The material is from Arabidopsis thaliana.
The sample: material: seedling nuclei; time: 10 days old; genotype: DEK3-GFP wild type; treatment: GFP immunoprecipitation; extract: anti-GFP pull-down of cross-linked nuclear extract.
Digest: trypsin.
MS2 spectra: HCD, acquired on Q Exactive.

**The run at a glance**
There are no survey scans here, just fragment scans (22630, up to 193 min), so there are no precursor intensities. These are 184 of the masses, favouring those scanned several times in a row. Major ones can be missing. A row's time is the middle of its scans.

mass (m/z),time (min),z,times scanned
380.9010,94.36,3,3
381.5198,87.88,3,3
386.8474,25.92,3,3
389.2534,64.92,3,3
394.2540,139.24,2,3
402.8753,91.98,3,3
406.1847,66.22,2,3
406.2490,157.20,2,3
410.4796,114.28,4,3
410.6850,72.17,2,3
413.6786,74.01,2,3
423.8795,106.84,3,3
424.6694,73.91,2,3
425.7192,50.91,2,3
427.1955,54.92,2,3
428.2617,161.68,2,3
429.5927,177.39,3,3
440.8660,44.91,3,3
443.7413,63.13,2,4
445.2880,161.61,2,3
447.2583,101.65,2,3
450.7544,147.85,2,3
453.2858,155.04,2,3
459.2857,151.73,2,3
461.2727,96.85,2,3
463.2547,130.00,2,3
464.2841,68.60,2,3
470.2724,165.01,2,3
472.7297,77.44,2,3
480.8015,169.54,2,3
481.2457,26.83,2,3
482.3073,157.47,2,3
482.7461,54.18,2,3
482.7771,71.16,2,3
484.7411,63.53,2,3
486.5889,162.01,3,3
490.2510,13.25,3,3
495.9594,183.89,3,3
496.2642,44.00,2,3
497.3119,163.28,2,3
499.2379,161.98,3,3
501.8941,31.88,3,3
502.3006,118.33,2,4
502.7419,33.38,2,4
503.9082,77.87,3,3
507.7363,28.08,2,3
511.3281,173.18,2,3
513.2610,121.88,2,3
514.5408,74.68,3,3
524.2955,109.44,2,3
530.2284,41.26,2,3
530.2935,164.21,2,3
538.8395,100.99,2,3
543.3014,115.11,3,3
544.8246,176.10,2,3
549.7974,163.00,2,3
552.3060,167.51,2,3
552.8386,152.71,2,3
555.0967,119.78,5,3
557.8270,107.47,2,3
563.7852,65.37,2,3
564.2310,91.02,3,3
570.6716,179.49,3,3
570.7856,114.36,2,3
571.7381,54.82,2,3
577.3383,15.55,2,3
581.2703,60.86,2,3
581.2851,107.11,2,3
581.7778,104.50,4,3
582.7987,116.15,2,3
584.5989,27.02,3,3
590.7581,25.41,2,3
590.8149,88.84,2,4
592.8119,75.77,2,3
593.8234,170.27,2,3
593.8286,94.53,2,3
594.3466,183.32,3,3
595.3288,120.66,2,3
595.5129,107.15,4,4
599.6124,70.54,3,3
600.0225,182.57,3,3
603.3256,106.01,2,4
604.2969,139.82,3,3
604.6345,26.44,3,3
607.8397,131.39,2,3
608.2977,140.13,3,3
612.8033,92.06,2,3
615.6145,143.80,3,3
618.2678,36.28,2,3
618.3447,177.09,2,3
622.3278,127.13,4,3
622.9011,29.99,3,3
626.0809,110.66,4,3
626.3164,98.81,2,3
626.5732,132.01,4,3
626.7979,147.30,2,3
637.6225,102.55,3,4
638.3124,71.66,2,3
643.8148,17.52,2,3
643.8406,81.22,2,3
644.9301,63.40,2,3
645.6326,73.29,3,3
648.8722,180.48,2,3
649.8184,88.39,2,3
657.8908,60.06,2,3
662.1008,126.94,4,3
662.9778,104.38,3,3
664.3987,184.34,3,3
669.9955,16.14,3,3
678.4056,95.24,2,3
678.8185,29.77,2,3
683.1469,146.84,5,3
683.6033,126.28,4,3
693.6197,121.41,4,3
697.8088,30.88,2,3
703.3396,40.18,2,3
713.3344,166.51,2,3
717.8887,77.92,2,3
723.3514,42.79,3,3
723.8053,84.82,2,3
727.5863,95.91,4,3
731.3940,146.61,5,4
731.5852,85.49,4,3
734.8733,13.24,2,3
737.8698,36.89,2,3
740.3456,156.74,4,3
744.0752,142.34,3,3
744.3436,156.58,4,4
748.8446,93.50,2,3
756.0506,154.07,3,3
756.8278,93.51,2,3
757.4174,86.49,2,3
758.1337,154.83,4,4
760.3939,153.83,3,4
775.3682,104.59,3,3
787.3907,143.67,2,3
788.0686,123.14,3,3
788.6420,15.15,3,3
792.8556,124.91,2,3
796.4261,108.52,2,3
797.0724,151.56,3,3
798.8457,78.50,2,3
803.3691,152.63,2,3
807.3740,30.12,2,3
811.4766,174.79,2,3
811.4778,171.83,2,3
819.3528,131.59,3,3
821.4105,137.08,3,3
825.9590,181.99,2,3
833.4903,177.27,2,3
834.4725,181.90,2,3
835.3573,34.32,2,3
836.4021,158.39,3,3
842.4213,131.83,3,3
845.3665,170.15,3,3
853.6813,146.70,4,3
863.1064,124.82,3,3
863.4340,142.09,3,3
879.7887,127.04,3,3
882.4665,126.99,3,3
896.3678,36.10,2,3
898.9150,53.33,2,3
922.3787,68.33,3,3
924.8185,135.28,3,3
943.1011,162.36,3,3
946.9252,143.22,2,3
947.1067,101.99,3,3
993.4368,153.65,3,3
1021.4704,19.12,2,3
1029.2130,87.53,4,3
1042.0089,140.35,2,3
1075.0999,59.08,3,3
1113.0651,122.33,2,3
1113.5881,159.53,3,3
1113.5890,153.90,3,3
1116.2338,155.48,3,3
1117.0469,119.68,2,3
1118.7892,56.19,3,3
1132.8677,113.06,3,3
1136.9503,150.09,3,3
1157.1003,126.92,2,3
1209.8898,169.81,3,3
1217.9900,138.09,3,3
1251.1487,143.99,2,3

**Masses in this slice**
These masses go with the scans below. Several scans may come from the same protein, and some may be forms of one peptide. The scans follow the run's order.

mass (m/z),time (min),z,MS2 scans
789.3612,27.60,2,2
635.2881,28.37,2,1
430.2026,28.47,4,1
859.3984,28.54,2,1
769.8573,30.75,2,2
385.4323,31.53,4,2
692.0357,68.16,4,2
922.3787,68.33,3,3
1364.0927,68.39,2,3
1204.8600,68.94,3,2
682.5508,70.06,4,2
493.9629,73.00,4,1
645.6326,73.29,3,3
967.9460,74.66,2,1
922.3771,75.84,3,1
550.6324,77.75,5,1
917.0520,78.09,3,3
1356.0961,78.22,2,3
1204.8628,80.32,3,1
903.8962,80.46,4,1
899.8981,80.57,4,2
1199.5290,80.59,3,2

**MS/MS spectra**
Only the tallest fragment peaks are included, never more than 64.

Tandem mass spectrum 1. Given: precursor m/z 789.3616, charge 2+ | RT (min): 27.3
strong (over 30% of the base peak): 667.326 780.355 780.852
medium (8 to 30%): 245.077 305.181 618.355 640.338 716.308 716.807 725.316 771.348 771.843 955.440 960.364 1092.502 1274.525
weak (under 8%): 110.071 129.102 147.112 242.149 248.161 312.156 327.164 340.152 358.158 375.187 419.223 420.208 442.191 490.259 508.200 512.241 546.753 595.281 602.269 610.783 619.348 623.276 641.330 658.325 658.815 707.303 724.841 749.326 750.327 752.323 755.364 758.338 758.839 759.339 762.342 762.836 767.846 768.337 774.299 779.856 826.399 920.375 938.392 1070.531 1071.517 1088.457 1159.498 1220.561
Annotation: y1 = 147.112 | y2 = 248.161 | y3 = 305.181 | y4 = 419.223 | y5 = 490.259 | y6 = 618.355 | y7 = 755.364 | y8 = 826.399 | y9 = 955.440 | y10 = 1092.502 | y10++ = 546.753 | y11 = 1220.561 | y11++ = 610.783 | y12++ = 667.326 | y13++ = 724.841 | b2 = 245.077 | b3 = 358.158 | b5 = 623.276 | b6 = 752.323 | b8 = 960.364 | b9 = 1088.457 | b10 = 1159.498 | b13++ = 716.308 | y1-H2O = 129.102 | y11-NH3++ = 602.269 | y12-H2O++ = 658.325 | y12-NH3++ = 658.815 | b3-H2O = 340.152 | b13-H2O++ = 707.303 | a5 = 595.281 | p-H2O++ = 780.355 | p-NH3++ = 780.852 | int IQ = 242.149 | imm H = 110.071 | b13++ iso1 = 716.807
Peptide call: EDIQHEADKANGTK with a sodium ion in place of a proton (+21.982 Da); the site is not settled (0.90)

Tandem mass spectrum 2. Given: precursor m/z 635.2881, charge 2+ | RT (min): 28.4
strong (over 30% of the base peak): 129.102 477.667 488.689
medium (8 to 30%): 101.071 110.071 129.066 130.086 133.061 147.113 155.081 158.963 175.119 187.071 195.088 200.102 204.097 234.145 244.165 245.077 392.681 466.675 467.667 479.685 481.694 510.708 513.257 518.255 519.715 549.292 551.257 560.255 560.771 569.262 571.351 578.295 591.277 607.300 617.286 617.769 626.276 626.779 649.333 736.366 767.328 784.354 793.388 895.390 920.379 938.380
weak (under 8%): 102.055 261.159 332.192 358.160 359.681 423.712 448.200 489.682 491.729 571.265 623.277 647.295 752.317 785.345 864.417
Compared with scan 1, the neutral mass is about 308.15 Da lighter. The peaks in common include that scan's b2, b3, b5 and b6. Shifted by that mass, divided by the ion's charge: scan 1's y8 to 518.255 (y5 here), y9 to 647.295 (y6 here), y10 to 784.354 (y7 here), y10++ to 392.681 (y7++ here), y12++ to 513.257 (y9++ here).
Annotation: y1 = 133.061 | y2 = 204.097 | y3 = 332.192 | y5 = 518.255 | y6 = 647.295 | y7 = 784.354 | y7++ = 392.681 | y9++ = 513.257 | b2 = 245.077 | b3 = 358.160 | b5 = 623.277 | b6 = 752.317 | b8 = 938.380 | b10++ = 569.262 | y2-NH3 = 187.071 | y7-NH3 = 767.328 | y8-NH3 = 895.390 | y8-NH3++ = 448.200 | b8-H2O = 920.379 | b10-H2O++ = 560.255 | a1 = 102.055 | p-H2O++ = 626.276 | p-NH3++ = 626.779 | imm Q = 101.071 | imm H = 110.071
Peptide call: EDIQHEADKAN (0.99)

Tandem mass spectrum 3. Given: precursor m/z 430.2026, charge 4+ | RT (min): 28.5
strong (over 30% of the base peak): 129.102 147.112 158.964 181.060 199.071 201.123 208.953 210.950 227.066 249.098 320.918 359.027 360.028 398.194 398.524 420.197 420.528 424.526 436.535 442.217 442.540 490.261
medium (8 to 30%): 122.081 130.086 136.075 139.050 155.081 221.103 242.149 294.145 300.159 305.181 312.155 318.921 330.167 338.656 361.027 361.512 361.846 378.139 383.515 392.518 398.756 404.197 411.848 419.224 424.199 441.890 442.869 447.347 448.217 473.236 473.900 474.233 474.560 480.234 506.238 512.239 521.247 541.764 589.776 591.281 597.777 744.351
Annotation: y1 = 147.112 | y3 = 305.181 | y4 = 419.224 | y5 = 490.261 | y7++ = 448.217 | y1-H2O = 129.102 | y1-NH3 = 130.086 | y5-NH3 = 473.236 | b2-H2O = 227.066 | a3 = 330.167
Peptide call: EDIQHEADK(hex)ANGTK (0.40); else something else (0.60)

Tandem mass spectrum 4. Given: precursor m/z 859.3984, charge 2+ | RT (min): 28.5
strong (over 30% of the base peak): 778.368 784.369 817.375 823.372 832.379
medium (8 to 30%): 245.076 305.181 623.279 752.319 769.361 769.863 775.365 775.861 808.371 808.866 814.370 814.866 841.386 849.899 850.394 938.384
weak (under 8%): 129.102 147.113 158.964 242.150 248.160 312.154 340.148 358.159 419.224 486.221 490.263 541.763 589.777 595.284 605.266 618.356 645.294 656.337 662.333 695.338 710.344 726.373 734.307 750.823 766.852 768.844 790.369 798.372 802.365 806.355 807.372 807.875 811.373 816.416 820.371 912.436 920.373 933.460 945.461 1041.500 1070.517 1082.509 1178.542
Compared with scan 1, this peptide measures about 140.07 Da heavier. Shared peaks include that scan's b3, b5, b6, y1, y2, y3, y4 and y5.
Annotation: y1 = 147.113 | y2 = 248.160 | y3 = 305.181 | y4 = 419.224 | y5 = 490.263 | b2 = 245.076 | b3 = 358.159 | b4 = 486.221 | b5 = 623.279 | b6 = 752.319 | b8 = 938.384 | y1-H2O = 129.102 | b3-H2O = 340.148 | b5-H2O = 605.266 | b6-H2O = 734.307 | b8-H2O = 920.373 | a5 = 595.284 | p-H2O++ = 850.394
Peptide call: EDIQHEADK(hex)ANGTK (0.90)

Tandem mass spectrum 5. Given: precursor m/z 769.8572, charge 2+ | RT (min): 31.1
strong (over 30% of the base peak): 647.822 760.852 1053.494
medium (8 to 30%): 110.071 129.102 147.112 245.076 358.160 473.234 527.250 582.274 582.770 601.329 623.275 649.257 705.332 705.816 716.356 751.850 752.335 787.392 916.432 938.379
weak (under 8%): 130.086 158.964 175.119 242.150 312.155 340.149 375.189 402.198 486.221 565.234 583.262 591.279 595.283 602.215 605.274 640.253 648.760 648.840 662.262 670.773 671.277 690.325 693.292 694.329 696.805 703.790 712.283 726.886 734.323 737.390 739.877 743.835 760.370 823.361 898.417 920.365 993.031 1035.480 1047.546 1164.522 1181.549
Against scan 1, the neutral mass is about 39.01 Da lighter. The peaks in common include scan 1's b2, b3, b5 and y1. Shifted by that mass, divided by the ion's charge: that scan's b13++ to 696.805, y7 to 716.356, y8 to 787.392, y9 to 916.432, y10 to 1053.494.
Annotation: y1 = 147.112 | y4 = 402.198 | y5 = 473.234 | y6 = 601.329 | y7 = 716.356 | y8 = 787.392 | y9 = 916.432 | y10 = 1053.494 | y10++ = 527.250 | y11 = 1181.549 | y11++ = 591.279 | y12++ = 647.822 | y13++ = 705.332 | b2 = 245.076 | b3 = 358.160 | b4 = 486.221 | b5 = 623.275 | b7 = 823.361 | b8 = 938.379 | b13++ = 696.805 | y1-H2O = 129.102 | y1-NH3 = 130.086 | y9-H2O = 898.417 | y10-H2O = 1035.480 | y11-NH3 = 1164.522 | y11-H2O++ = 582.274 | y11-NH3++ = 582.770 | b3-H2O = 340.149 | b8-H2O = 920.365 | a5 = 595.283 | p-H2O++ = 760.852 | int IQ = 242.150 | imm H = 110.071
Peptide call: EDIQHEADKAN(-nh3)GTK (0.70); else something else (0.30)

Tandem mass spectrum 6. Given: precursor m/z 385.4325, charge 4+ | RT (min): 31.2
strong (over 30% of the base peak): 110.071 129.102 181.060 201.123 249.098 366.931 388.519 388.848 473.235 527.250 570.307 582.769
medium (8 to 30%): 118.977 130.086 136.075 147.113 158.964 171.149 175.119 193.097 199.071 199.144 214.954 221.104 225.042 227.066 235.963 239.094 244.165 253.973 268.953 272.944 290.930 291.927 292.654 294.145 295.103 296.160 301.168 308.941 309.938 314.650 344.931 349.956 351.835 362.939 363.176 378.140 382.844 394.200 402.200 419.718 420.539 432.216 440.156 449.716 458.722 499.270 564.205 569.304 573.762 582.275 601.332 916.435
Relative to scan 1, this peptide measures about 39.01 Da lighter. The peaks in common include scan 1's y1. Moved by the same mass, divided by the ion's charge: that scan's y9 to 916.435, y10++ to 527.250.
Annotation: y1 = 147.113 | y4 = 402.200 | y5 = 473.235 | y6 = 601.332 | y6++ = 301.168 | y8++ = 394.200 | y9 = 916.435 | y9++ = 458.722 | y10++ = 527.250 | y10+++ = 351.835 | y12+++ = 432.216 | y1-H2O = 129.102 | y1-NH3 = 130.086 | y6-NH3++ = 292.654 | y9-H2O++ = 449.716 | y11-H2O++ = 582.275 | y11-NH3++ = 582.769 | b2-H2O = 227.066 | imm H = 110.071
Peptide call: EDIQHEADKAN(-nh3)GTK (0.70); else something else (0.30)

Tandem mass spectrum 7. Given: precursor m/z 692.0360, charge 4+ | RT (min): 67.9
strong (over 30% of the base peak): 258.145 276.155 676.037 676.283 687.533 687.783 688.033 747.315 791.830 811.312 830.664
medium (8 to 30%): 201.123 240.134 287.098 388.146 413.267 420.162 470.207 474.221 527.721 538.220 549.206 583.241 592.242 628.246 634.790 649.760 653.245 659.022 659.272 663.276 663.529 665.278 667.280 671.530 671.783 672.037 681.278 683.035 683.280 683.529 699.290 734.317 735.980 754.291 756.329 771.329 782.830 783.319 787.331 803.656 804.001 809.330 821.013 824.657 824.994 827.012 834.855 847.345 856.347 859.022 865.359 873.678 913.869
Annotation: y2 = 276.155 | y4 = 538.220 | y5 = 653.245 | y6 = 754.291 | y7 = 811.312 | y8++ = 470.207 | y9++ = 527.721 | y10++ = 592.242 | y11++ = 649.760 | y12++ = 699.290 | y19+++ = 735.980 | y22+++ = 827.012 | y24++++ = 663.276 | b3 = 287.098 | b4 = 388.146 | b10++ = 549.206 | b12++ = 628.246 | b14++ = 734.317 | b15++ = 791.830 | b16++ = 856.347 | b17++ = 913.869 | b23+++ = 830.664 | b24+++ = 873.678 | y2-H2O = 258.145 | y4-CH4SO = 474.221 | y10-H2O++ = 583.241 | y13-NH3++ = 747.315 | b15-H2O++ = 782.830 | b15-NH3++ = 783.319 | b16-H2O++ = 847.345 | p-CH4SO++++ = 676.037 | p-H2O++++ = 687.533 | p-NH3++++ = 687.783 | y24++++ iso1 = 663.529 | p-CH4SO++++ iso1 = 676.283 | p-NH3++++ iso1 = 688.033
Peptide call: DGNTGDIKEEGTLVDEDKGTDM(ox)DEK plus a calcium ion in place of two protons (+37.947 Da), site not determined (0.90)

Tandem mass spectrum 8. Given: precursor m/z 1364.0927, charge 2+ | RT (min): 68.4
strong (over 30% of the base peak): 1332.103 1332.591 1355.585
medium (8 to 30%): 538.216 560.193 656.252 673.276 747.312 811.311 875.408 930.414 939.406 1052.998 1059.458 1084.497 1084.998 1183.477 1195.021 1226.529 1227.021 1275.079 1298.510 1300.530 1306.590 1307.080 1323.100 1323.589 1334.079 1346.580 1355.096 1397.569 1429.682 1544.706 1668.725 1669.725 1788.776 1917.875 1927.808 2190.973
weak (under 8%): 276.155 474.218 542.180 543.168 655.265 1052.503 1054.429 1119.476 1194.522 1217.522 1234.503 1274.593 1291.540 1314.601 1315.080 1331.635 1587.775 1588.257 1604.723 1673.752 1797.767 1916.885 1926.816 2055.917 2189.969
Relative to scan 7, this peptide measures about 37.94 Da lighter. The peaks in common include that scan's y2, y4 and y7.
Annotation: y2 = 276.155 | y4 = 538.216 | y7 = 811.311 | y8 = 939.406 | y9 = 1054.429 | y10 = 1183.477 | y11 = 1298.510 | y12 = 1397.569 | y15 = 1668.725 | y16 = 1797.767 | y17 = 1926.816 | y19++ = 1084.497 | y24++ = 1306.590 | b6 = 560.193 | b7 = 673.276 | b9 = 930.414 | b10 = 1059.458 | b12 = 1217.522 | b14 = 1429.682 | b15 = 1544.706 | b16 = 1673.752 | b17 = 1788.776 | b18 = 1916.885 | b21 = 2189.969 | b23++ = 1226.529 | y4-CH4SO = 474.218 | y8-CH4SO = 875.408 | y10-CH4SO = 1119.476 | y11-CH4SO = 1234.503 | y13-NH3++ = 747.312 | y15-CH4SO = 1604.723 | y19-CH4SO++ = 1052.503 | b6-H2O = 542.180 | b6-NH3 = 543.168 | b7-H2O = 655.265 | b7-NH3 = 656.252 | p-H2O++ = 1355.096 | p-NH3++ = 1355.585 | y19-CH4SO++ iso1 = 1052.998 | y19++ iso1 = 1084.998 | b23++ iso1 = 1227.021 | y24++ iso1 = 1307.080 | y15 iso1 = 1669.725 | b18 iso1 = 1917.875 | y17 iso1 = 1927.808 | b21 iso1 = 2190.973
Peptide call: DGNTGDIKEEGTLVDEDKGTDM(ox)DEK (0.99)

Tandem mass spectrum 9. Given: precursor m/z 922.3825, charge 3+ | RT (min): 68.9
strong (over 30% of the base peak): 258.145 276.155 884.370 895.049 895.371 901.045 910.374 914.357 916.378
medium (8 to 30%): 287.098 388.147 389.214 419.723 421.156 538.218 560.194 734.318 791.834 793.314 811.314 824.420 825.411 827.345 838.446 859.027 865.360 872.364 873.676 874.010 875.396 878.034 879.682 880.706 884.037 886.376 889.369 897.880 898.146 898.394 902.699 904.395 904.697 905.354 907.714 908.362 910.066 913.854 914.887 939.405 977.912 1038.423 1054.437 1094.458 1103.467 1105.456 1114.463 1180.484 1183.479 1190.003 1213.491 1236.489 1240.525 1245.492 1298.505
Annotation: y2 = 276.155 | y4 = 538.218 | y7 = 811.314 | y8 = 939.405 | y9 = 1054.437 | y10 = 1183.479 | y11 = 1298.505 | y19++ = 1103.467 | y24+++ = 884.037 | b3 = 287.098 | b4 = 388.147 | b6 = 560.194 | b14++ = 734.318 | b15++ = 791.834 | b18++ = 977.912 | b21++ = 1114.463 | b23++ = 1245.492 | y2-H2O = 258.145 | y18-NH3++ = 1038.423 | y19-H2O++ = 1094.458 | y21-H2O++ = 1180.484 | b17-NH3++ = 905.354 | b21-H2O++ = 1105.456 | b23-H2O++ = 1236.489 | p-CH4SO+++ = 901.045 | p-H2O+++ = 916.378 | y24+++ iso1 = 884.370
Peptide call: DGNTGDIKEEGTLVDEDKGTDM(ox)DEK, carrying a potassium ion in place of a proton (+37.956 Da) at an undetermined site (0.40); else something else (0.60)

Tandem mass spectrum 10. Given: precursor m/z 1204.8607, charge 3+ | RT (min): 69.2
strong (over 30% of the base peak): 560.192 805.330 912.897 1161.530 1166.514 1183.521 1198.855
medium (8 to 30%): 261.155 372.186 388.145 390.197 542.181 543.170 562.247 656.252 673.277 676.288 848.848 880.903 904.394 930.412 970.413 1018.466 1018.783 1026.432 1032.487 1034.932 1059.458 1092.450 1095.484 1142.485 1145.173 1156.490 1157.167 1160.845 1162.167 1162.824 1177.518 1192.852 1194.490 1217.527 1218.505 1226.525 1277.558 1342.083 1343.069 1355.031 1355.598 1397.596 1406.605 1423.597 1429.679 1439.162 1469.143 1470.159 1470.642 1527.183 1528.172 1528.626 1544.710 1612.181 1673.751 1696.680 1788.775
Compared with scan 8, the neutral mass is about 885.39 Da heavier. Recurring here: scan 8's b9, b10, b12, b14, b15, b16, b17 and b23++. Shifted by that mass, divided by the ion's charge: that scan's y2 to 1161.530 (y10 here), y4 to 1423.597 (y12 here), y7 to 1696.680 (y15 here), y19++ to 1527.183 (y27++ here).
Annotation: y2 = 261.155 | y3 = 390.197 | y5 = 562.247 | y6 = 676.288 | y7 = 805.330 | y8 = 904.394 | y9 = 1032.487 | y10 = 1161.530 | y12 = 1423.597 | y15 = 1696.680 | y15++ = 848.848 | y16++ = 912.897 | y17++ = 970.413 | y18++ = 1034.932 | y19++ = 1092.450 | y23++ = 1277.558 | y24++ = 1342.083 | y25++ = 1406.605 | y26++ = 1470.642 | y27++ = 1527.183 | y32+++ = 1166.514 | b4 = 388.145 | b6 = 560.192 | b7 = 673.277 | b9 = 930.412 | b10 = 1059.458 | b12 = 1217.527 | b14 = 1429.679 | b15 = 1544.710 | b16 = 1673.751 | b17 = 1788.775 | b21++ = 1095.484 | b23++ = 1226.525 | b27++ = 1469.143 | b30++ = 1612.181 | y3-H2O = 372.186 | y16-CH4SO++ = 880.903 | y18-NH3++ = 1026.432 | y25-H2O++ = 1397.596 | b6-H2O = 542.181 | b6-NH3 = 543.170 | b7-NH3 = 656.252 | p-CH4SO+++ = 1183.521 | p-H2O+++ = 1198.855
Peptide call: DGNTGDIKEEGTLVDEDKGTDM(ox)DEKVENGDENK (0.99)

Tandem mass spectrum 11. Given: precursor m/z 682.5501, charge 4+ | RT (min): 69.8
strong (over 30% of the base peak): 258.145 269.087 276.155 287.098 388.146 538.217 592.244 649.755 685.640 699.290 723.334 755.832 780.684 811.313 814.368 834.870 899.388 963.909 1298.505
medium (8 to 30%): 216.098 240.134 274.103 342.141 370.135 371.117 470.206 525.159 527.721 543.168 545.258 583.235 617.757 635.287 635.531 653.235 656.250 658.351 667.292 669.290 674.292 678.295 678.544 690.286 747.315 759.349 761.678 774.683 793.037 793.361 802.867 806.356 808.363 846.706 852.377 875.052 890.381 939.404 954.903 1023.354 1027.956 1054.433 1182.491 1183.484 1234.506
Same neutral mass as scan 8, in a different charge state. Shared peaks include that scan's y2, y4, y7, y8, y9, y10 and y11.
Annotation: y2 = 276.155 | y4 = 538.217 | y7 = 811.313 | y8 = 939.404 | y8++ = 470.206 | y9 = 1054.433 | y9++ = 527.721 | y10 = 1183.484 | y10++ = 592.244 | y11 = 1298.505 | y11++ = 649.755 | y12++ = 699.290 | y13++ = 755.832 | y14++ = 806.356 | y15++ = 834.870 | y16++ = 899.388 | y17++ = 963.909 | y18++ = 1027.956 | y18+++ = 685.640 | y19+++ = 723.334 | y20+++ = 761.678 | y21+++ = 780.684 | y22+++ = 814.368 | y23+++ = 852.377 | b3 = 287.098 | b4 = 388.146 | y2-H2O = 258.145 | y10-H2O++ = 583.235 | y11-CH4SO = 1234.506 | y11-CH4SO++ = 617.757 | y12-CH4SO++ = 667.292 | y12-H2O++ = 690.286 | y13-NH3++ = 747.315 | y15-CH4SO++ = 802.867 | y16-H2O++ = 890.381 | y17-H2O++ = 954.903 | b3-H2O = 269.087 | b4-H2O = 370.135 | b4-NH3 = 371.117 | b6-NH3 = 543.168 | b7-NH3 = 656.250 | p-NH3++++ = 678.295 | int NT = 216.098 | int TGD = 274.103 | p-NH3++++ iso1 = 678.544
Peptide call: DGNTGDIKEEGTLVDEDKGTDM(ox)DEK (0.99)

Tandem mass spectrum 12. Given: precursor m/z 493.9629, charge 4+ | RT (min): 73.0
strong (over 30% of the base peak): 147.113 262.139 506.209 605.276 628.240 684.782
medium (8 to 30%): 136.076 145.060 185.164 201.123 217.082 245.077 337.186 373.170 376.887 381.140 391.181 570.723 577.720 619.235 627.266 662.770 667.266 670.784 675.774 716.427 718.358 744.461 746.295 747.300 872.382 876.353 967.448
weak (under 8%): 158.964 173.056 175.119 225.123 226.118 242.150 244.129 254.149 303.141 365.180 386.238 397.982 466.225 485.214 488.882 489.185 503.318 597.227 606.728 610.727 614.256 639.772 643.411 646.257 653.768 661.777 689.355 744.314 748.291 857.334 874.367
Annotation: y1 = 147.113 | y2 = 262.139 | y3 = 391.181 | y4 = 506.209 | y5 = 605.276 | y5++ = 303.141 | y6 = 718.358 | b2 = 173.056 | b11++ = 577.720 | b12++ = 628.240 | b13++ = 684.782 | y2-H2O = 244.129 | y3-H2O = 373.170 | y4-NH3 = 489.185 | b12-H2O++ = 619.235 | b13-H2O++ = 675.774 | a2 = 145.060 | int DE-CO = 217.082 | int DE = 245.077
Peptide call: DGNTGDIKEEGTLVDEDK with a calcium ion in place of two protons (+37.947 Da) (unlocalised) (0.40); else something else (0.60)

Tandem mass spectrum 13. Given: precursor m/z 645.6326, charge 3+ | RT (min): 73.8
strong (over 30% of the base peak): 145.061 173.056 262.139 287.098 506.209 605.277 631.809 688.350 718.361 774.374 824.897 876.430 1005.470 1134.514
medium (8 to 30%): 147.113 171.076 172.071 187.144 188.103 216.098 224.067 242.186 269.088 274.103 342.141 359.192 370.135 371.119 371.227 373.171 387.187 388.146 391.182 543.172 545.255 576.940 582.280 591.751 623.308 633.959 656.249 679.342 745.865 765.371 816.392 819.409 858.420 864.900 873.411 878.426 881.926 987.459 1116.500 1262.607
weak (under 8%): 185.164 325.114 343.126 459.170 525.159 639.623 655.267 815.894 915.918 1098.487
Relative to scan 8, the neutral mass is about 792.29 Da lighter. Shifted by that mass: that scan's y8 to 147.113 (y1 here), y9 to 262.139 (y2 here), y10 to 391.182 (y3 here), y11 to 506.209 (y4 here), y12 to 605.277 (y5 here).
Annotation: y1 = 147.113 | y2 = 262.139 | y3 = 391.182 | y4 = 506.209 | y5 = 605.277 | y6 = 718.361 | y7 = 819.409 | y8 = 876.430 | y9 = 1005.470 | y10 = 1134.514 | y11 = 1262.607 | y11++ = 631.809 | y12++ = 688.350 | y13++ = 745.865 | y14++ = 774.374 | y15++ = 824.897 | y16++ = 881.926 | b2 = 173.056 | b3 = 287.098 | b4 = 388.146 | y3-H2O = 373.171 | y8-H2O = 858.420 | y9-H2O = 987.459 | y12-H2O++ = 679.342 | y14-H2O++ = 765.371 | y15-H2O++ = 815.894 | y15-NH3++ = 816.392 | y16-NH3++ = 873.411 | b3-H2O = 269.088 | b4-H2O = 370.135 | b4-NH3 = 371.119 | b6-NH3 = 543.172 | b7-H2O = 655.267 | b7-NH3 = 656.249 | a2 = 145.061 | p-H2O+++ = 639.623 | int GN = 172.071 | int NT-CO = 188.103 | int NT = 216.098 | int IK = 242.186 | int TGD = 274.103 | int IKE = 371.227 | int KEE = 387.187 | int VDED = 459.170
Peptide call: DGNTGDIKEEGTLVDEDK (0.99)

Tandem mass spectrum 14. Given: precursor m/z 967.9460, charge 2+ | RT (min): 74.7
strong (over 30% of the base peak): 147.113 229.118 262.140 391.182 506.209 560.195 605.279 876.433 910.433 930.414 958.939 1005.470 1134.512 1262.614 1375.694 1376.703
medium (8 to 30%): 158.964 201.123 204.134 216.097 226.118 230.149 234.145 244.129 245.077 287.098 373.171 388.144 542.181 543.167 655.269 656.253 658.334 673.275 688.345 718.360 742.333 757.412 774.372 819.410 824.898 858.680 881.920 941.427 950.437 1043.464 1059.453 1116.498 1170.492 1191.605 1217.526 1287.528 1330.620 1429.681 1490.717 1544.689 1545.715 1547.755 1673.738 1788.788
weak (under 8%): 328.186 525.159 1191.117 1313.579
The same neutral mass as scan 13, in a different charge state. The peaks in common include that scan's y8, y9, y10, y11, y12++, y14++, y15++ and y16++.
Annotation: y1 = 147.113 | y2 = 262.140 | y3 = 391.182 | y4 = 506.209 | y5 = 605.279 | y6 = 718.360 | y7 = 819.410 | y8 = 876.433 | y9 = 1005.470 | y10 = 1134.512 | y11 = 1262.614 | y12 = 1375.694 | y12++ = 688.345 | y13 = 1490.717 | y14 = 1547.755 | y14++ = 774.372 | y15++ = 824.898 | y16++ = 881.920 | y17++ = 910.433 | b3 = 287.098 | b4 = 388.144 | b6 = 560.195 | b7 = 673.275 | b9 = 930.414 | b10 = 1059.453 | b12 = 1217.526 | b13 = 1330.620 | b14 = 1429.681 | b15 = 1544.689 | b16 = 1673.738 | b17 = 1788.788 | y2-H2O = 244.129 | y3-H2O = 373.171 | b6-H2O = 542.181 | b6-NH3 = 543.167 | b7-H2O = 655.269 | b7-NH3 = 656.253 | b13-NH3 = 1313.579 | p-H2O++ = 958.939 | int DI-CO = 201.123 | int NT = 216.097 | int DI = 229.118 | int DE = 245.077 | int LVD = 328.186 | y12 iso1 = 1376.703
Peptide call: DGNTGDIKEEGTLVDEDK (0.99)

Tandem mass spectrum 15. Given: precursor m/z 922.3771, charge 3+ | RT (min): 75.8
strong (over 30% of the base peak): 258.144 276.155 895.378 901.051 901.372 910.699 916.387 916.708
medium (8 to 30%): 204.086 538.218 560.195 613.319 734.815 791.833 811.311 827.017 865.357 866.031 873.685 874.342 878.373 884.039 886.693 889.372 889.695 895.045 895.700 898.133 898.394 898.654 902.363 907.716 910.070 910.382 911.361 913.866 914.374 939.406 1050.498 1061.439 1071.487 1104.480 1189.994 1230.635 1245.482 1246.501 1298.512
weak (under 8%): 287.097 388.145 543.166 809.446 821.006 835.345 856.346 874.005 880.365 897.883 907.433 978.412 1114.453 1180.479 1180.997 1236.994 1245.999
Annotation: y2 = 276.155 | y4 = 538.218 | y7 = 811.311 | y8 = 939.406 | y11 = 1298.512 | y22+++ = 827.017 | y24+++ = 884.039 | b3 = 287.097 | b4 = 388.145 | b6 = 560.195 | b15++ = 791.833 | b16++ = 856.346 | b17++ = 913.866 | b21++ = 1114.453 | b23++ = 1245.482 | y2-H2O = 258.144 | y21-H2O++ = 1180.479 | y21-NH3++ = 1180.997 | b6-NH3 = 543.166 | b23-NH3++ = 1236.994 | p-H2O+++ = 916.387 | p-NH3+++ = 916.708 | b17++ iso1 = 914.374
Peptide call: DGNTGDIKEEGTLVDEDKGTDM(ox)DEK, carrying a calcium ion in place of two protons (+37.947 Da) at an undetermined site (0.40); else something else (0.60)

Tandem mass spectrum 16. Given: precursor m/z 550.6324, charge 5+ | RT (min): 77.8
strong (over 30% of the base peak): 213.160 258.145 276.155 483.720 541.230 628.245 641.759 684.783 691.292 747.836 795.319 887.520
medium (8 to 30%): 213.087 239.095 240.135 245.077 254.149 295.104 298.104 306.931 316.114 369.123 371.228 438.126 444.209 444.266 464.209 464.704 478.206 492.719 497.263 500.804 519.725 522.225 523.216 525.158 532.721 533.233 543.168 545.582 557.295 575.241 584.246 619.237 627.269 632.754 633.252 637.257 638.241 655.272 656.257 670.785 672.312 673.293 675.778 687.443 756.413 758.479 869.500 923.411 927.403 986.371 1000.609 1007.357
Annotation: y2 = 276.155 | y4 = 522.225 | y5 = 637.257 | y7 = 795.319 | y8 = 923.411 | y9++ = 519.725 | y10++ = 584.246 | y11++ = 641.759 | y12++ = 691.292 | y13++ = 747.836 | b12++ = 628.245 | b13++ = 684.783 | y2-H2O = 258.145 | y5-H2O = 619.237 | y10-H2O++ = 575.241 | y11-H2O++ = 632.754 | y11-NH3++ = 633.252 | b13-H2O++ = 675.778 | int LV = 213.160 | int DE = 245.077 | int EEG-H2O = 298.104 | int EEG = 316.114 | int IKE = 371.228 | int KEEG = 444.209
Peptide call: DGNTGDIKEEGTLVDEDKGTDMDEK and a calcium ion in place of two protons (+37.947 Da), position not fixed by the fragments (0.40); else something else (0.60)

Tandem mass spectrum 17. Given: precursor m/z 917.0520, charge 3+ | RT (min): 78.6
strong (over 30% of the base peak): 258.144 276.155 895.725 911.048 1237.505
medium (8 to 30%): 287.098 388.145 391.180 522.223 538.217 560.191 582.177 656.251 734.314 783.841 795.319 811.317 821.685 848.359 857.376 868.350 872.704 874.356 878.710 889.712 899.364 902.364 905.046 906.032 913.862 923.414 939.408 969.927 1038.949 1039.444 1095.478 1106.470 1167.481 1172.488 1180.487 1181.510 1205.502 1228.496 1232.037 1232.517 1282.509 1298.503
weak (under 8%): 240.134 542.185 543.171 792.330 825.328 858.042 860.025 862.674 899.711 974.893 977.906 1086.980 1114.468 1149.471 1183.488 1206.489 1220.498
Annotation: no assignments
Peptide call: none found

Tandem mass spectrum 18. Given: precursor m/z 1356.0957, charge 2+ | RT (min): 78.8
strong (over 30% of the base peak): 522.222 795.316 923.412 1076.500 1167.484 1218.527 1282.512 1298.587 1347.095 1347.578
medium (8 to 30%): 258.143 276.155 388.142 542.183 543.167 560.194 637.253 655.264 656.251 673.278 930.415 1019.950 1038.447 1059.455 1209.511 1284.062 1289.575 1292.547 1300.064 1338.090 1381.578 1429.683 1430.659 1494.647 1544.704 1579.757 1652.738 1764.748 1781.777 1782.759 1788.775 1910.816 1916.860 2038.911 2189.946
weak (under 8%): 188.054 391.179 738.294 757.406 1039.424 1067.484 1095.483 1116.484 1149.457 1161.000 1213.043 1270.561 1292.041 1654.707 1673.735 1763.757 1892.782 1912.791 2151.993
Compared with scan 8, this peptide measures about 15.99 Da lighter. Shared peaks include that scan's b10, b14, b15, b16, b17, b18, b21 and y2. Shifted by that mass, divided by the ion's charge: scan 8's b23++ to 1218.527, y4 to 522.222, y7 to 795.316, y8 to 923.412, y9 to 1038.447.
Annotation: y2 = 276.155 | y3 = 391.179 | y4 = 522.222 | y5 = 637.253 | y6 = 738.294 | y7 = 795.316 | y8 = 923.412 | y9 = 1038.447 | y10 = 1167.484 | y11 = 1282.512 | y12 = 1381.578 | y13 = 1494.647 | y15 = 1652.738 | y16 = 1781.777 | y17 = 1910.816 | y18 = 2038.911 | y18++ = 1019.950 | y19 = 2151.993 | y19++ = 1076.500 | y22++ = 1213.043 | y24++ = 1298.587 | b4 = 388.142 | b6 = 560.194 | b7 = 673.278 | b9 = 930.415 | b10 = 1059.455 | b11 = 1116.484 | b14 = 1429.683 | b15 = 1544.704 | b16 = 1673.735 | b17 = 1788.775 | b18 = 1916.860 | b21 = 2189.946 | b21++ = 1095.483 | b22++ = 1161.000 | b23++ = 1218.527 | y2-H2O = 258.143 | y10-H2O = 1149.457 | y16-H2O = 1763.757 | y16-NH3 = 1764.748 | y17-H2O = 1892.782 | y19-H2O++ = 1067.484 | y24-H2O++ = 1289.575 | b6-H2O = 542.183 | b6-NH3 = 543.167 | b7-H2O = 655.264 | b7-NH3 = 656.251 | b23-H2O++ = 1209.511 | p-H2O++ = 1347.095 | p-NH3++ = 1347.578
Peptide call: DGNTGDIKEEGTLVDEDKGTDMDEK (0.99)

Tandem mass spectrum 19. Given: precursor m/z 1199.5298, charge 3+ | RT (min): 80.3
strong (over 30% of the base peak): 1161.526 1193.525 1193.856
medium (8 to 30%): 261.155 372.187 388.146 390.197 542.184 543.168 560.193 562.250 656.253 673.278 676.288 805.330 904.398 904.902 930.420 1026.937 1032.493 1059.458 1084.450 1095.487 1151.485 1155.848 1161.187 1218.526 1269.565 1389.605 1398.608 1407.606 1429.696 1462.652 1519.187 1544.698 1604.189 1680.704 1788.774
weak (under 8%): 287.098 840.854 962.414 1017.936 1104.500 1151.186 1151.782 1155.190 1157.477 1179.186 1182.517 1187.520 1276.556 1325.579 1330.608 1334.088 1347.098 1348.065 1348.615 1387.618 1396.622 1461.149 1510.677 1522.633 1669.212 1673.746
Relative to scan 10, this peptide measures about 15.99 Da lighter. Shared peaks include that scan's y2, y3, y5, y6, y7, y8, y9 and y10. Shifted by that mass, divided by the ion's charge: that scan's b23++ to 1218.526, b27++ to 1461.149, b30++ to 1604.189, y12 to 1407.606, y15 to 1680.704.
Annotation: y2 = 261.155 | y3 = 390.197 | y5 = 562.250 | y6 = 676.288 | y7 = 805.330 | y8 = 904.398 | y9 = 1032.493 | y10 = 1161.526 | y11 = 1276.556 | y12 = 1407.606 | y13 = 1522.633 | y15 = 1680.704 | y15++ = 840.854 | y16++ = 904.902 | y17++ = 962.414 | y18++ = 1026.937 | y19++ = 1084.450 | y23++ = 1269.565 | y24++ = 1334.088 | y25++ = 1398.608 | y26++ = 1462.652 | y27++ = 1519.187 | y32+++ = 1161.187 | b3 = 287.098 | b4 = 388.146 | b6 = 560.193 | b7 = 673.278 | b9 = 930.420 | b10 = 1059.458 | b13 = 1330.608 | b15 = 1544.698 | b16 = 1673.746 | b17 = 1788.774 | b21++ = 1095.487 | b23++ = 1218.526 | b25++ = 1347.098 | b26++ = 1396.622 | b27++ = 1461.149 | b30++ = 1604.189 | y3-H2O = 372.187 | y12-H2O = 1389.605 | y18-H2O++ = 1017.936 | y24-NH3++ = 1325.579 | y27-NH3++ = 1510.677 | b6-H2O = 542.184 | b6-NH3 = 543.168 | b7-NH3 = 656.253 | b26-H2O++ = 1387.618 | p-H2O+++ = 1193.525 | p-NH3+++ = 1193.856
Peptide call: DGNTGDIKEEGTLVDEDKGTDMDEKVENGDENK (0.99)

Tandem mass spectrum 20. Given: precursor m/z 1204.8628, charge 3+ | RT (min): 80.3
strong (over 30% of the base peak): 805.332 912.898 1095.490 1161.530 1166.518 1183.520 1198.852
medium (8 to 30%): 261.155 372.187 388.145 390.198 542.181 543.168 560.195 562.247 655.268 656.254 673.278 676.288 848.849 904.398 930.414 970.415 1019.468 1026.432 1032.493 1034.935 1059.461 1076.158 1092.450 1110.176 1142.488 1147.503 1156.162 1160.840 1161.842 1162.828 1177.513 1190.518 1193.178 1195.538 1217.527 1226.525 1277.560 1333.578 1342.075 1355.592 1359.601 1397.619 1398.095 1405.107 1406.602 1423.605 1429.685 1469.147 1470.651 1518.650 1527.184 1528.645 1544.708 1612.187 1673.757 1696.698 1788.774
The same precursor as scan 10, but 11 min later. Shared peaks include that scan's y18++, y19++, y23++, y24++, y25++, y26++, y27++ and y32+++.
Annotation: y2 = 261.155 | y3 = 390.198 | y5 = 562.247 | y6 = 676.288 | y7 = 805.332 | y8 = 904.398 | y9 = 1032.493 | y10 = 1161.530 | y12 = 1423.605 | y15 = 1696.698 | y15++ = 848.849 | y16++ = 912.898 | y17++ = 970.415 | y18++ = 1034.935 | y19++ = 1092.450 | y23++ = 1277.560 | y24++ = 1342.075 | y25++ = 1406.602 | y26++ = 1470.651 | y27++ = 1527.184 | y31+++ = 1147.503 | y32+++ = 1166.518 | b4 = 388.145 | b6 = 560.195 | b7 = 673.278 | b9 = 930.414 | b10 = 1059.461 | b12 = 1217.527 | b14 = 1429.685 | b15 = 1544.708 | b16 = 1673.757 | b17 = 1788.774 | b21++ = 1095.490 | b23++ = 1226.525 | b27++ = 1469.147 | b30++ = 1612.187 | y3-H2O = 372.187 | y12-CH4SO = 1359.601 | y18-NH3++ = 1026.432 | y24-NH3++ = 1333.578 | y25-NH3++ = 1398.095 | b6-H2O = 542.181 | b6-NH3 = 543.168 | b7-H2O = 655.268 | b7-NH3 = 656.254 | p-CH4SO+++ = 1183.520 | p-H2O+++ = 1198.852
Peptide call: DGNTGDIKEEGTLVDEDKGTDM(ox)DEKVENGDENK (0.99)

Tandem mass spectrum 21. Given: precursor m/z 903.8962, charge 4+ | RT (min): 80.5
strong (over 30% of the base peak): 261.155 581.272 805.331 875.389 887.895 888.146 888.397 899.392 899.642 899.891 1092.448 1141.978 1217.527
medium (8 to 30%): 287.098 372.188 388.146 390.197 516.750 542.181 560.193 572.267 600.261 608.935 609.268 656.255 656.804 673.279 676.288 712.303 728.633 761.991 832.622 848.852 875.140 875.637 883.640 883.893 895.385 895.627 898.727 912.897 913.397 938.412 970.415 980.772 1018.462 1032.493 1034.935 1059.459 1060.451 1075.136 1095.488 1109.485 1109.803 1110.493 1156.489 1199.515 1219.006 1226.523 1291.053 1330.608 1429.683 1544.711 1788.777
Same neutral mass as scan 10, in a different charge state, but 11 min later. Shared peaks include scan 10's y6, y7, y9, y15++, y16++, y17++, y18++ and y19++.
Annotation: y2 = 261.155 | y3 = 390.197 | y6 = 676.288 | y7 = 805.331 | y9 = 1032.493 | y9++ = 516.750 | y10++ = 581.272 | y12++ = 712.303 | y15++ = 848.852 | y16++ = 912.897 | y16+++ = 608.935 | y17++ = 970.415 | y18++ = 1034.935 | y19++ = 1092.448 | y19+++ = 728.633 | y20++ = 1141.978 | y26+++ = 980.772 | y27+++ = 1018.462 | y30+++ = 1109.485 | y32++++ = 875.140 | b3 = 287.098 | b4 = 388.146 | b6 = 560.193 | b7 = 673.279 | b10 = 1059.459 | b12 = 1217.527 | b12++ = 609.268 | b13 = 1330.608 | b14 = 1429.683 | b15 = 1544.711 | b17 = 1788.777 | b21++ = 1095.488 | b23++ = 1226.523 | b30+++ = 1075.136 | y3-H2O = 372.188 | y10-H2O++ = 572.267 | y17-CH4SO++ = 938.412 | y19-CH4SO++ = 1060.451 | b6-H2O = 542.181 | b7-NH3 = 656.255 | b9-NH3 = 913.397 | b12-H2O = 1199.515 | b12-H2O++ = 600.261 | b13-H2O++ = 656.804 | p-CH4SO++++ = 887.895 | p-H2O++++ = 899.392 | p-NH3++++ = 899.642 | y32++++ iso1 = 875.389 | y32++++ iso2 = 875.637 | p-CH4SO++++ iso1 = 888.146 | p-CH4SO++++ iso2 = 888.397 | p-NH3++++ iso1 = 899.891
Peptide call: DGNTGDIKEEGTLVDEDKGTDM(ox)DEKVENGDENK (0.99)

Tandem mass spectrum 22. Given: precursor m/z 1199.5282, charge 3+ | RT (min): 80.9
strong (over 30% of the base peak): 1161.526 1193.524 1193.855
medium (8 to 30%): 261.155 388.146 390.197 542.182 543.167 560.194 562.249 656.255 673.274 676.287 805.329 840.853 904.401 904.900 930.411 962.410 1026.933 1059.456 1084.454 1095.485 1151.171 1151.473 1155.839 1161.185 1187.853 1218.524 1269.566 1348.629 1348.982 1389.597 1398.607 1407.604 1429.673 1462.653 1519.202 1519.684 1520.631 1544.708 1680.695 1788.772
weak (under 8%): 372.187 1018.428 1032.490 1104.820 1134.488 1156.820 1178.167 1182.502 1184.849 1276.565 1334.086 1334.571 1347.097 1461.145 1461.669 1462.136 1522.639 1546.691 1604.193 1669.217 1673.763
The same precursor as scan 19. The peaks in common include that scan's y18++, y19++, y23++, y24++, y25++, y26++, y27++ and y32+++.
Annotation: y2 = 261.155 | y3 = 390.197 | y5 = 562.249 | y6 = 676.287 | y7 = 805.329 | y8 = 904.401 | y9 = 1032.490 | y10 = 1161.526 | y11 = 1276.565 | y12 = 1407.604 | y13 = 1522.639 | y15 = 1680.695 | y15++ = 840.853 | y16++ = 904.900 | y17++ = 962.410 | y18++ = 1026.933 | y19++ = 1084.454 | y23++ = 1269.566 | y24++ = 1334.086 | y25++ = 1398.607 | y26++ = 1462.653 | y27++ = 1519.202 | y32+++ = 1161.185 | b4 = 388.146 | b6 = 560.194 | b7 = 673.274 | b9 = 930.411 | b10 = 1059.456 | b14 = 1429.673 | b15 = 1544.708 | b16 = 1673.763 | b17 = 1788.772 | b21++ = 1095.485 | b23++ = 1218.524 | b25++ = 1347.097 | b27++ = 1461.145 | b29++ = 1546.691 | b30++ = 1604.193 | y3-H2O = 372.187 | y12-H2O = 1389.597 | y18-NH3++ = 1018.428 | b6-H2O = 542.182 | b6-NH3 = 543.167 | b7-NH3 = 656.255 | p-H2O+++ = 1193.524 | p-NH3+++ = 1193.855
Peptide call: DGNTGDIKEEGTLVDEDKGTDMDEKVENGDENK (0.99)

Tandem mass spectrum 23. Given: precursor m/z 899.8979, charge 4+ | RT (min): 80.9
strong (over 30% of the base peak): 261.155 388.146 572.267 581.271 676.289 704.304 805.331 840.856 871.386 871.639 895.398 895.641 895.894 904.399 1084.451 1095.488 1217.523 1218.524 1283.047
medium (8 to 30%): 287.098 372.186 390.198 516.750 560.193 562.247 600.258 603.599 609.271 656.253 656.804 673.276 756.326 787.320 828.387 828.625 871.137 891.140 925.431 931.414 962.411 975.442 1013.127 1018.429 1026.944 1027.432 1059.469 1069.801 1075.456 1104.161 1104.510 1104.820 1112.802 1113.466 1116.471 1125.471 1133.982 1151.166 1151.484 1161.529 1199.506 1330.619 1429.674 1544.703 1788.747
The same neutral mass as scan 22, in a different charge state and at about the same time. Shared peaks include that scan's y6, y7, y8, y10, y15++, y17++, y18++ and y19++.
Annotation: y2 = 261.155 | y3 = 390.198 | y5 = 562.247 | y6 = 676.289 | y7 = 805.331 | y8 = 904.399 | y9++ = 516.750 | y10 = 1161.529 | y10++ = 581.271 | y12++ = 704.304 | y15++ = 840.856 | y16+++ = 603.599 | y17++ = 962.411 | y18++ = 1026.944 | y19++ = 1084.451 | y20++ = 1133.982 | y20+++ = 756.326 | y26+++ = 975.442 | y27+++ = 1013.127 | y30+++ = 1104.161 | y32++++ = 871.137 | b3 = 287.098 | b4 = 388.146 | b6 = 560.193 | b7 = 673.276 | b10 = 1059.469 | b11 = 1116.471 | b12 = 1217.523 | b12++ = 609.271 | b13 = 1330.619 | b14 = 1429.674 | b15 = 1544.703 | b17 = 1788.747 | b21++ = 1095.488 | b23++ = 1218.524 | b24++ = 1283.047 | b26+++ = 931.414 | b30+++ = 1069.801 | b31+++ = 1112.802 | y3-H2O = 372.186 | y7-H2O = 787.320 | y10-H2O++ = 572.267 | y16-H2O++ = 895.894 | y18-NH3++ = 1018.429 | y19-H2O++ = 1075.456 | y20-NH3++ = 1125.471 | b7-NH3 = 656.253 | b12-H2O = 1199.506 | b12-H2O++ = 600.258 | b13-H2O++ = 656.804 | p-H2O++++ = 895.398 | p-NH3++++ = 895.641 | y32++++ iso1 = 871.386 | y32++++ iso2 = 871.639
Peptide call: DGNTGDIKEEGTLVDEDKGTDMDEKVENGDENK (0.99)

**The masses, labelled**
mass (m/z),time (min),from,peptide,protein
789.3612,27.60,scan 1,"EDIQHEADKANGTK plus a sodium ion in place of a proton (+21.982 Da), site not determined",DEK3
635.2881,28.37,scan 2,EDIQHEADKAN,DEK3
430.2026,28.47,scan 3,EDIQHEADK(hex)ANGTK (only a guess),"DEK3, if the peptide is right"
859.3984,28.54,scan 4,EDIQHEADK(hex)ANGTK,DEK3
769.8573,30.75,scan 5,EDIQHEADKAN(-nh3)GTK (uncertain),"DEK3, if the peptide is right"
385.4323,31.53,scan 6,EDIQHEADKAN(-nh3)GTK (uncertain),"DEK3, if the peptide is right"
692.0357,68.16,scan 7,"DGNTGDIKEEGTLVDEDKGTDM(ox)DEK, carrying a calcium ion in place of two protons (+37.947 Da) at an undetermined site",DEK3
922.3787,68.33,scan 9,"DGNTGDIKEEGTLVDEDKGTDM(ox)DEK plus a potassium ion in place of a proton (+37.956 Da), site not determined (only a guess)","DEK3, if the peptide is right"
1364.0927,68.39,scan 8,DGNTGDIKEEGTLVDEDKGTDM(ox)DEK,DEK3
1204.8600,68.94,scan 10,DGNTGDIKEEGTLVDEDKGTDM(ox)DEKVENGDENK,DEK3
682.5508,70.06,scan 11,DGNTGDIKEEGTLVDEDKGTDM(ox)DEK,DEK3
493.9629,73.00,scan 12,"DGNTGDIKEEGTLVDEDK, carrying a calcium ion in place of two protons (+37.947 Da) at an undetermined site (only a guess)","DEK3, if the peptide is right"
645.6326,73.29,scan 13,DGNTGDIKEEGTLVDEDK,DEK3
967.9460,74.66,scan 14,DGNTGDIKEEGTLVDEDK,DEK3
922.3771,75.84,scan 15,"DGNTGDIKEEGTLVDEDKGTDM(ox)DEK and a calcium ion in place of two protons (+37.947 Da), position not fixed by the fragments (only a guess)","DEK3, if the peptide is right"
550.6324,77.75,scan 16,"DGNTGDIKEEGTLVDEDKGTDMDEK and a calcium ion in place of two protons (+37.947 Da), position not fixed by the fragments (only a guess)","DEK3, if the peptide is right"
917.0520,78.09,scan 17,unknown,-
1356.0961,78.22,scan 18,DGNTGDIKEEGTLVDEDKGTDMDEK,DEK3
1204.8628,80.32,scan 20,DGNTGDIKEEGTLVDEDKGTDM(ox)DEKVENGDENK,DEK3
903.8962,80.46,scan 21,DGNTGDIKEEGTLVDEDKGTDM(ox)DEKVENGDENK,DEK3
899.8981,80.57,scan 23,DGNTGDIKEEGTLVDEDKGTDMDEKVENGDENK,DEK3
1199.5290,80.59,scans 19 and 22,DGNTGDIKEEGTLVDEDKGTDMDEKVENGDENK,DEK3

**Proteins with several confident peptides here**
- Scans 1, 2, 4, 7, 8, 10, 11, 13, 14, 18, 19, 20, 21, 22 and 23: 5 peptides of DEK domain-containing chromatin-associated protein 3 (DEK3, Q9SUA1). These scans cover residues 161-207 of its 763 residues. Scans 3, 5, 6, 9, 12, 15 and 16 may belong here too.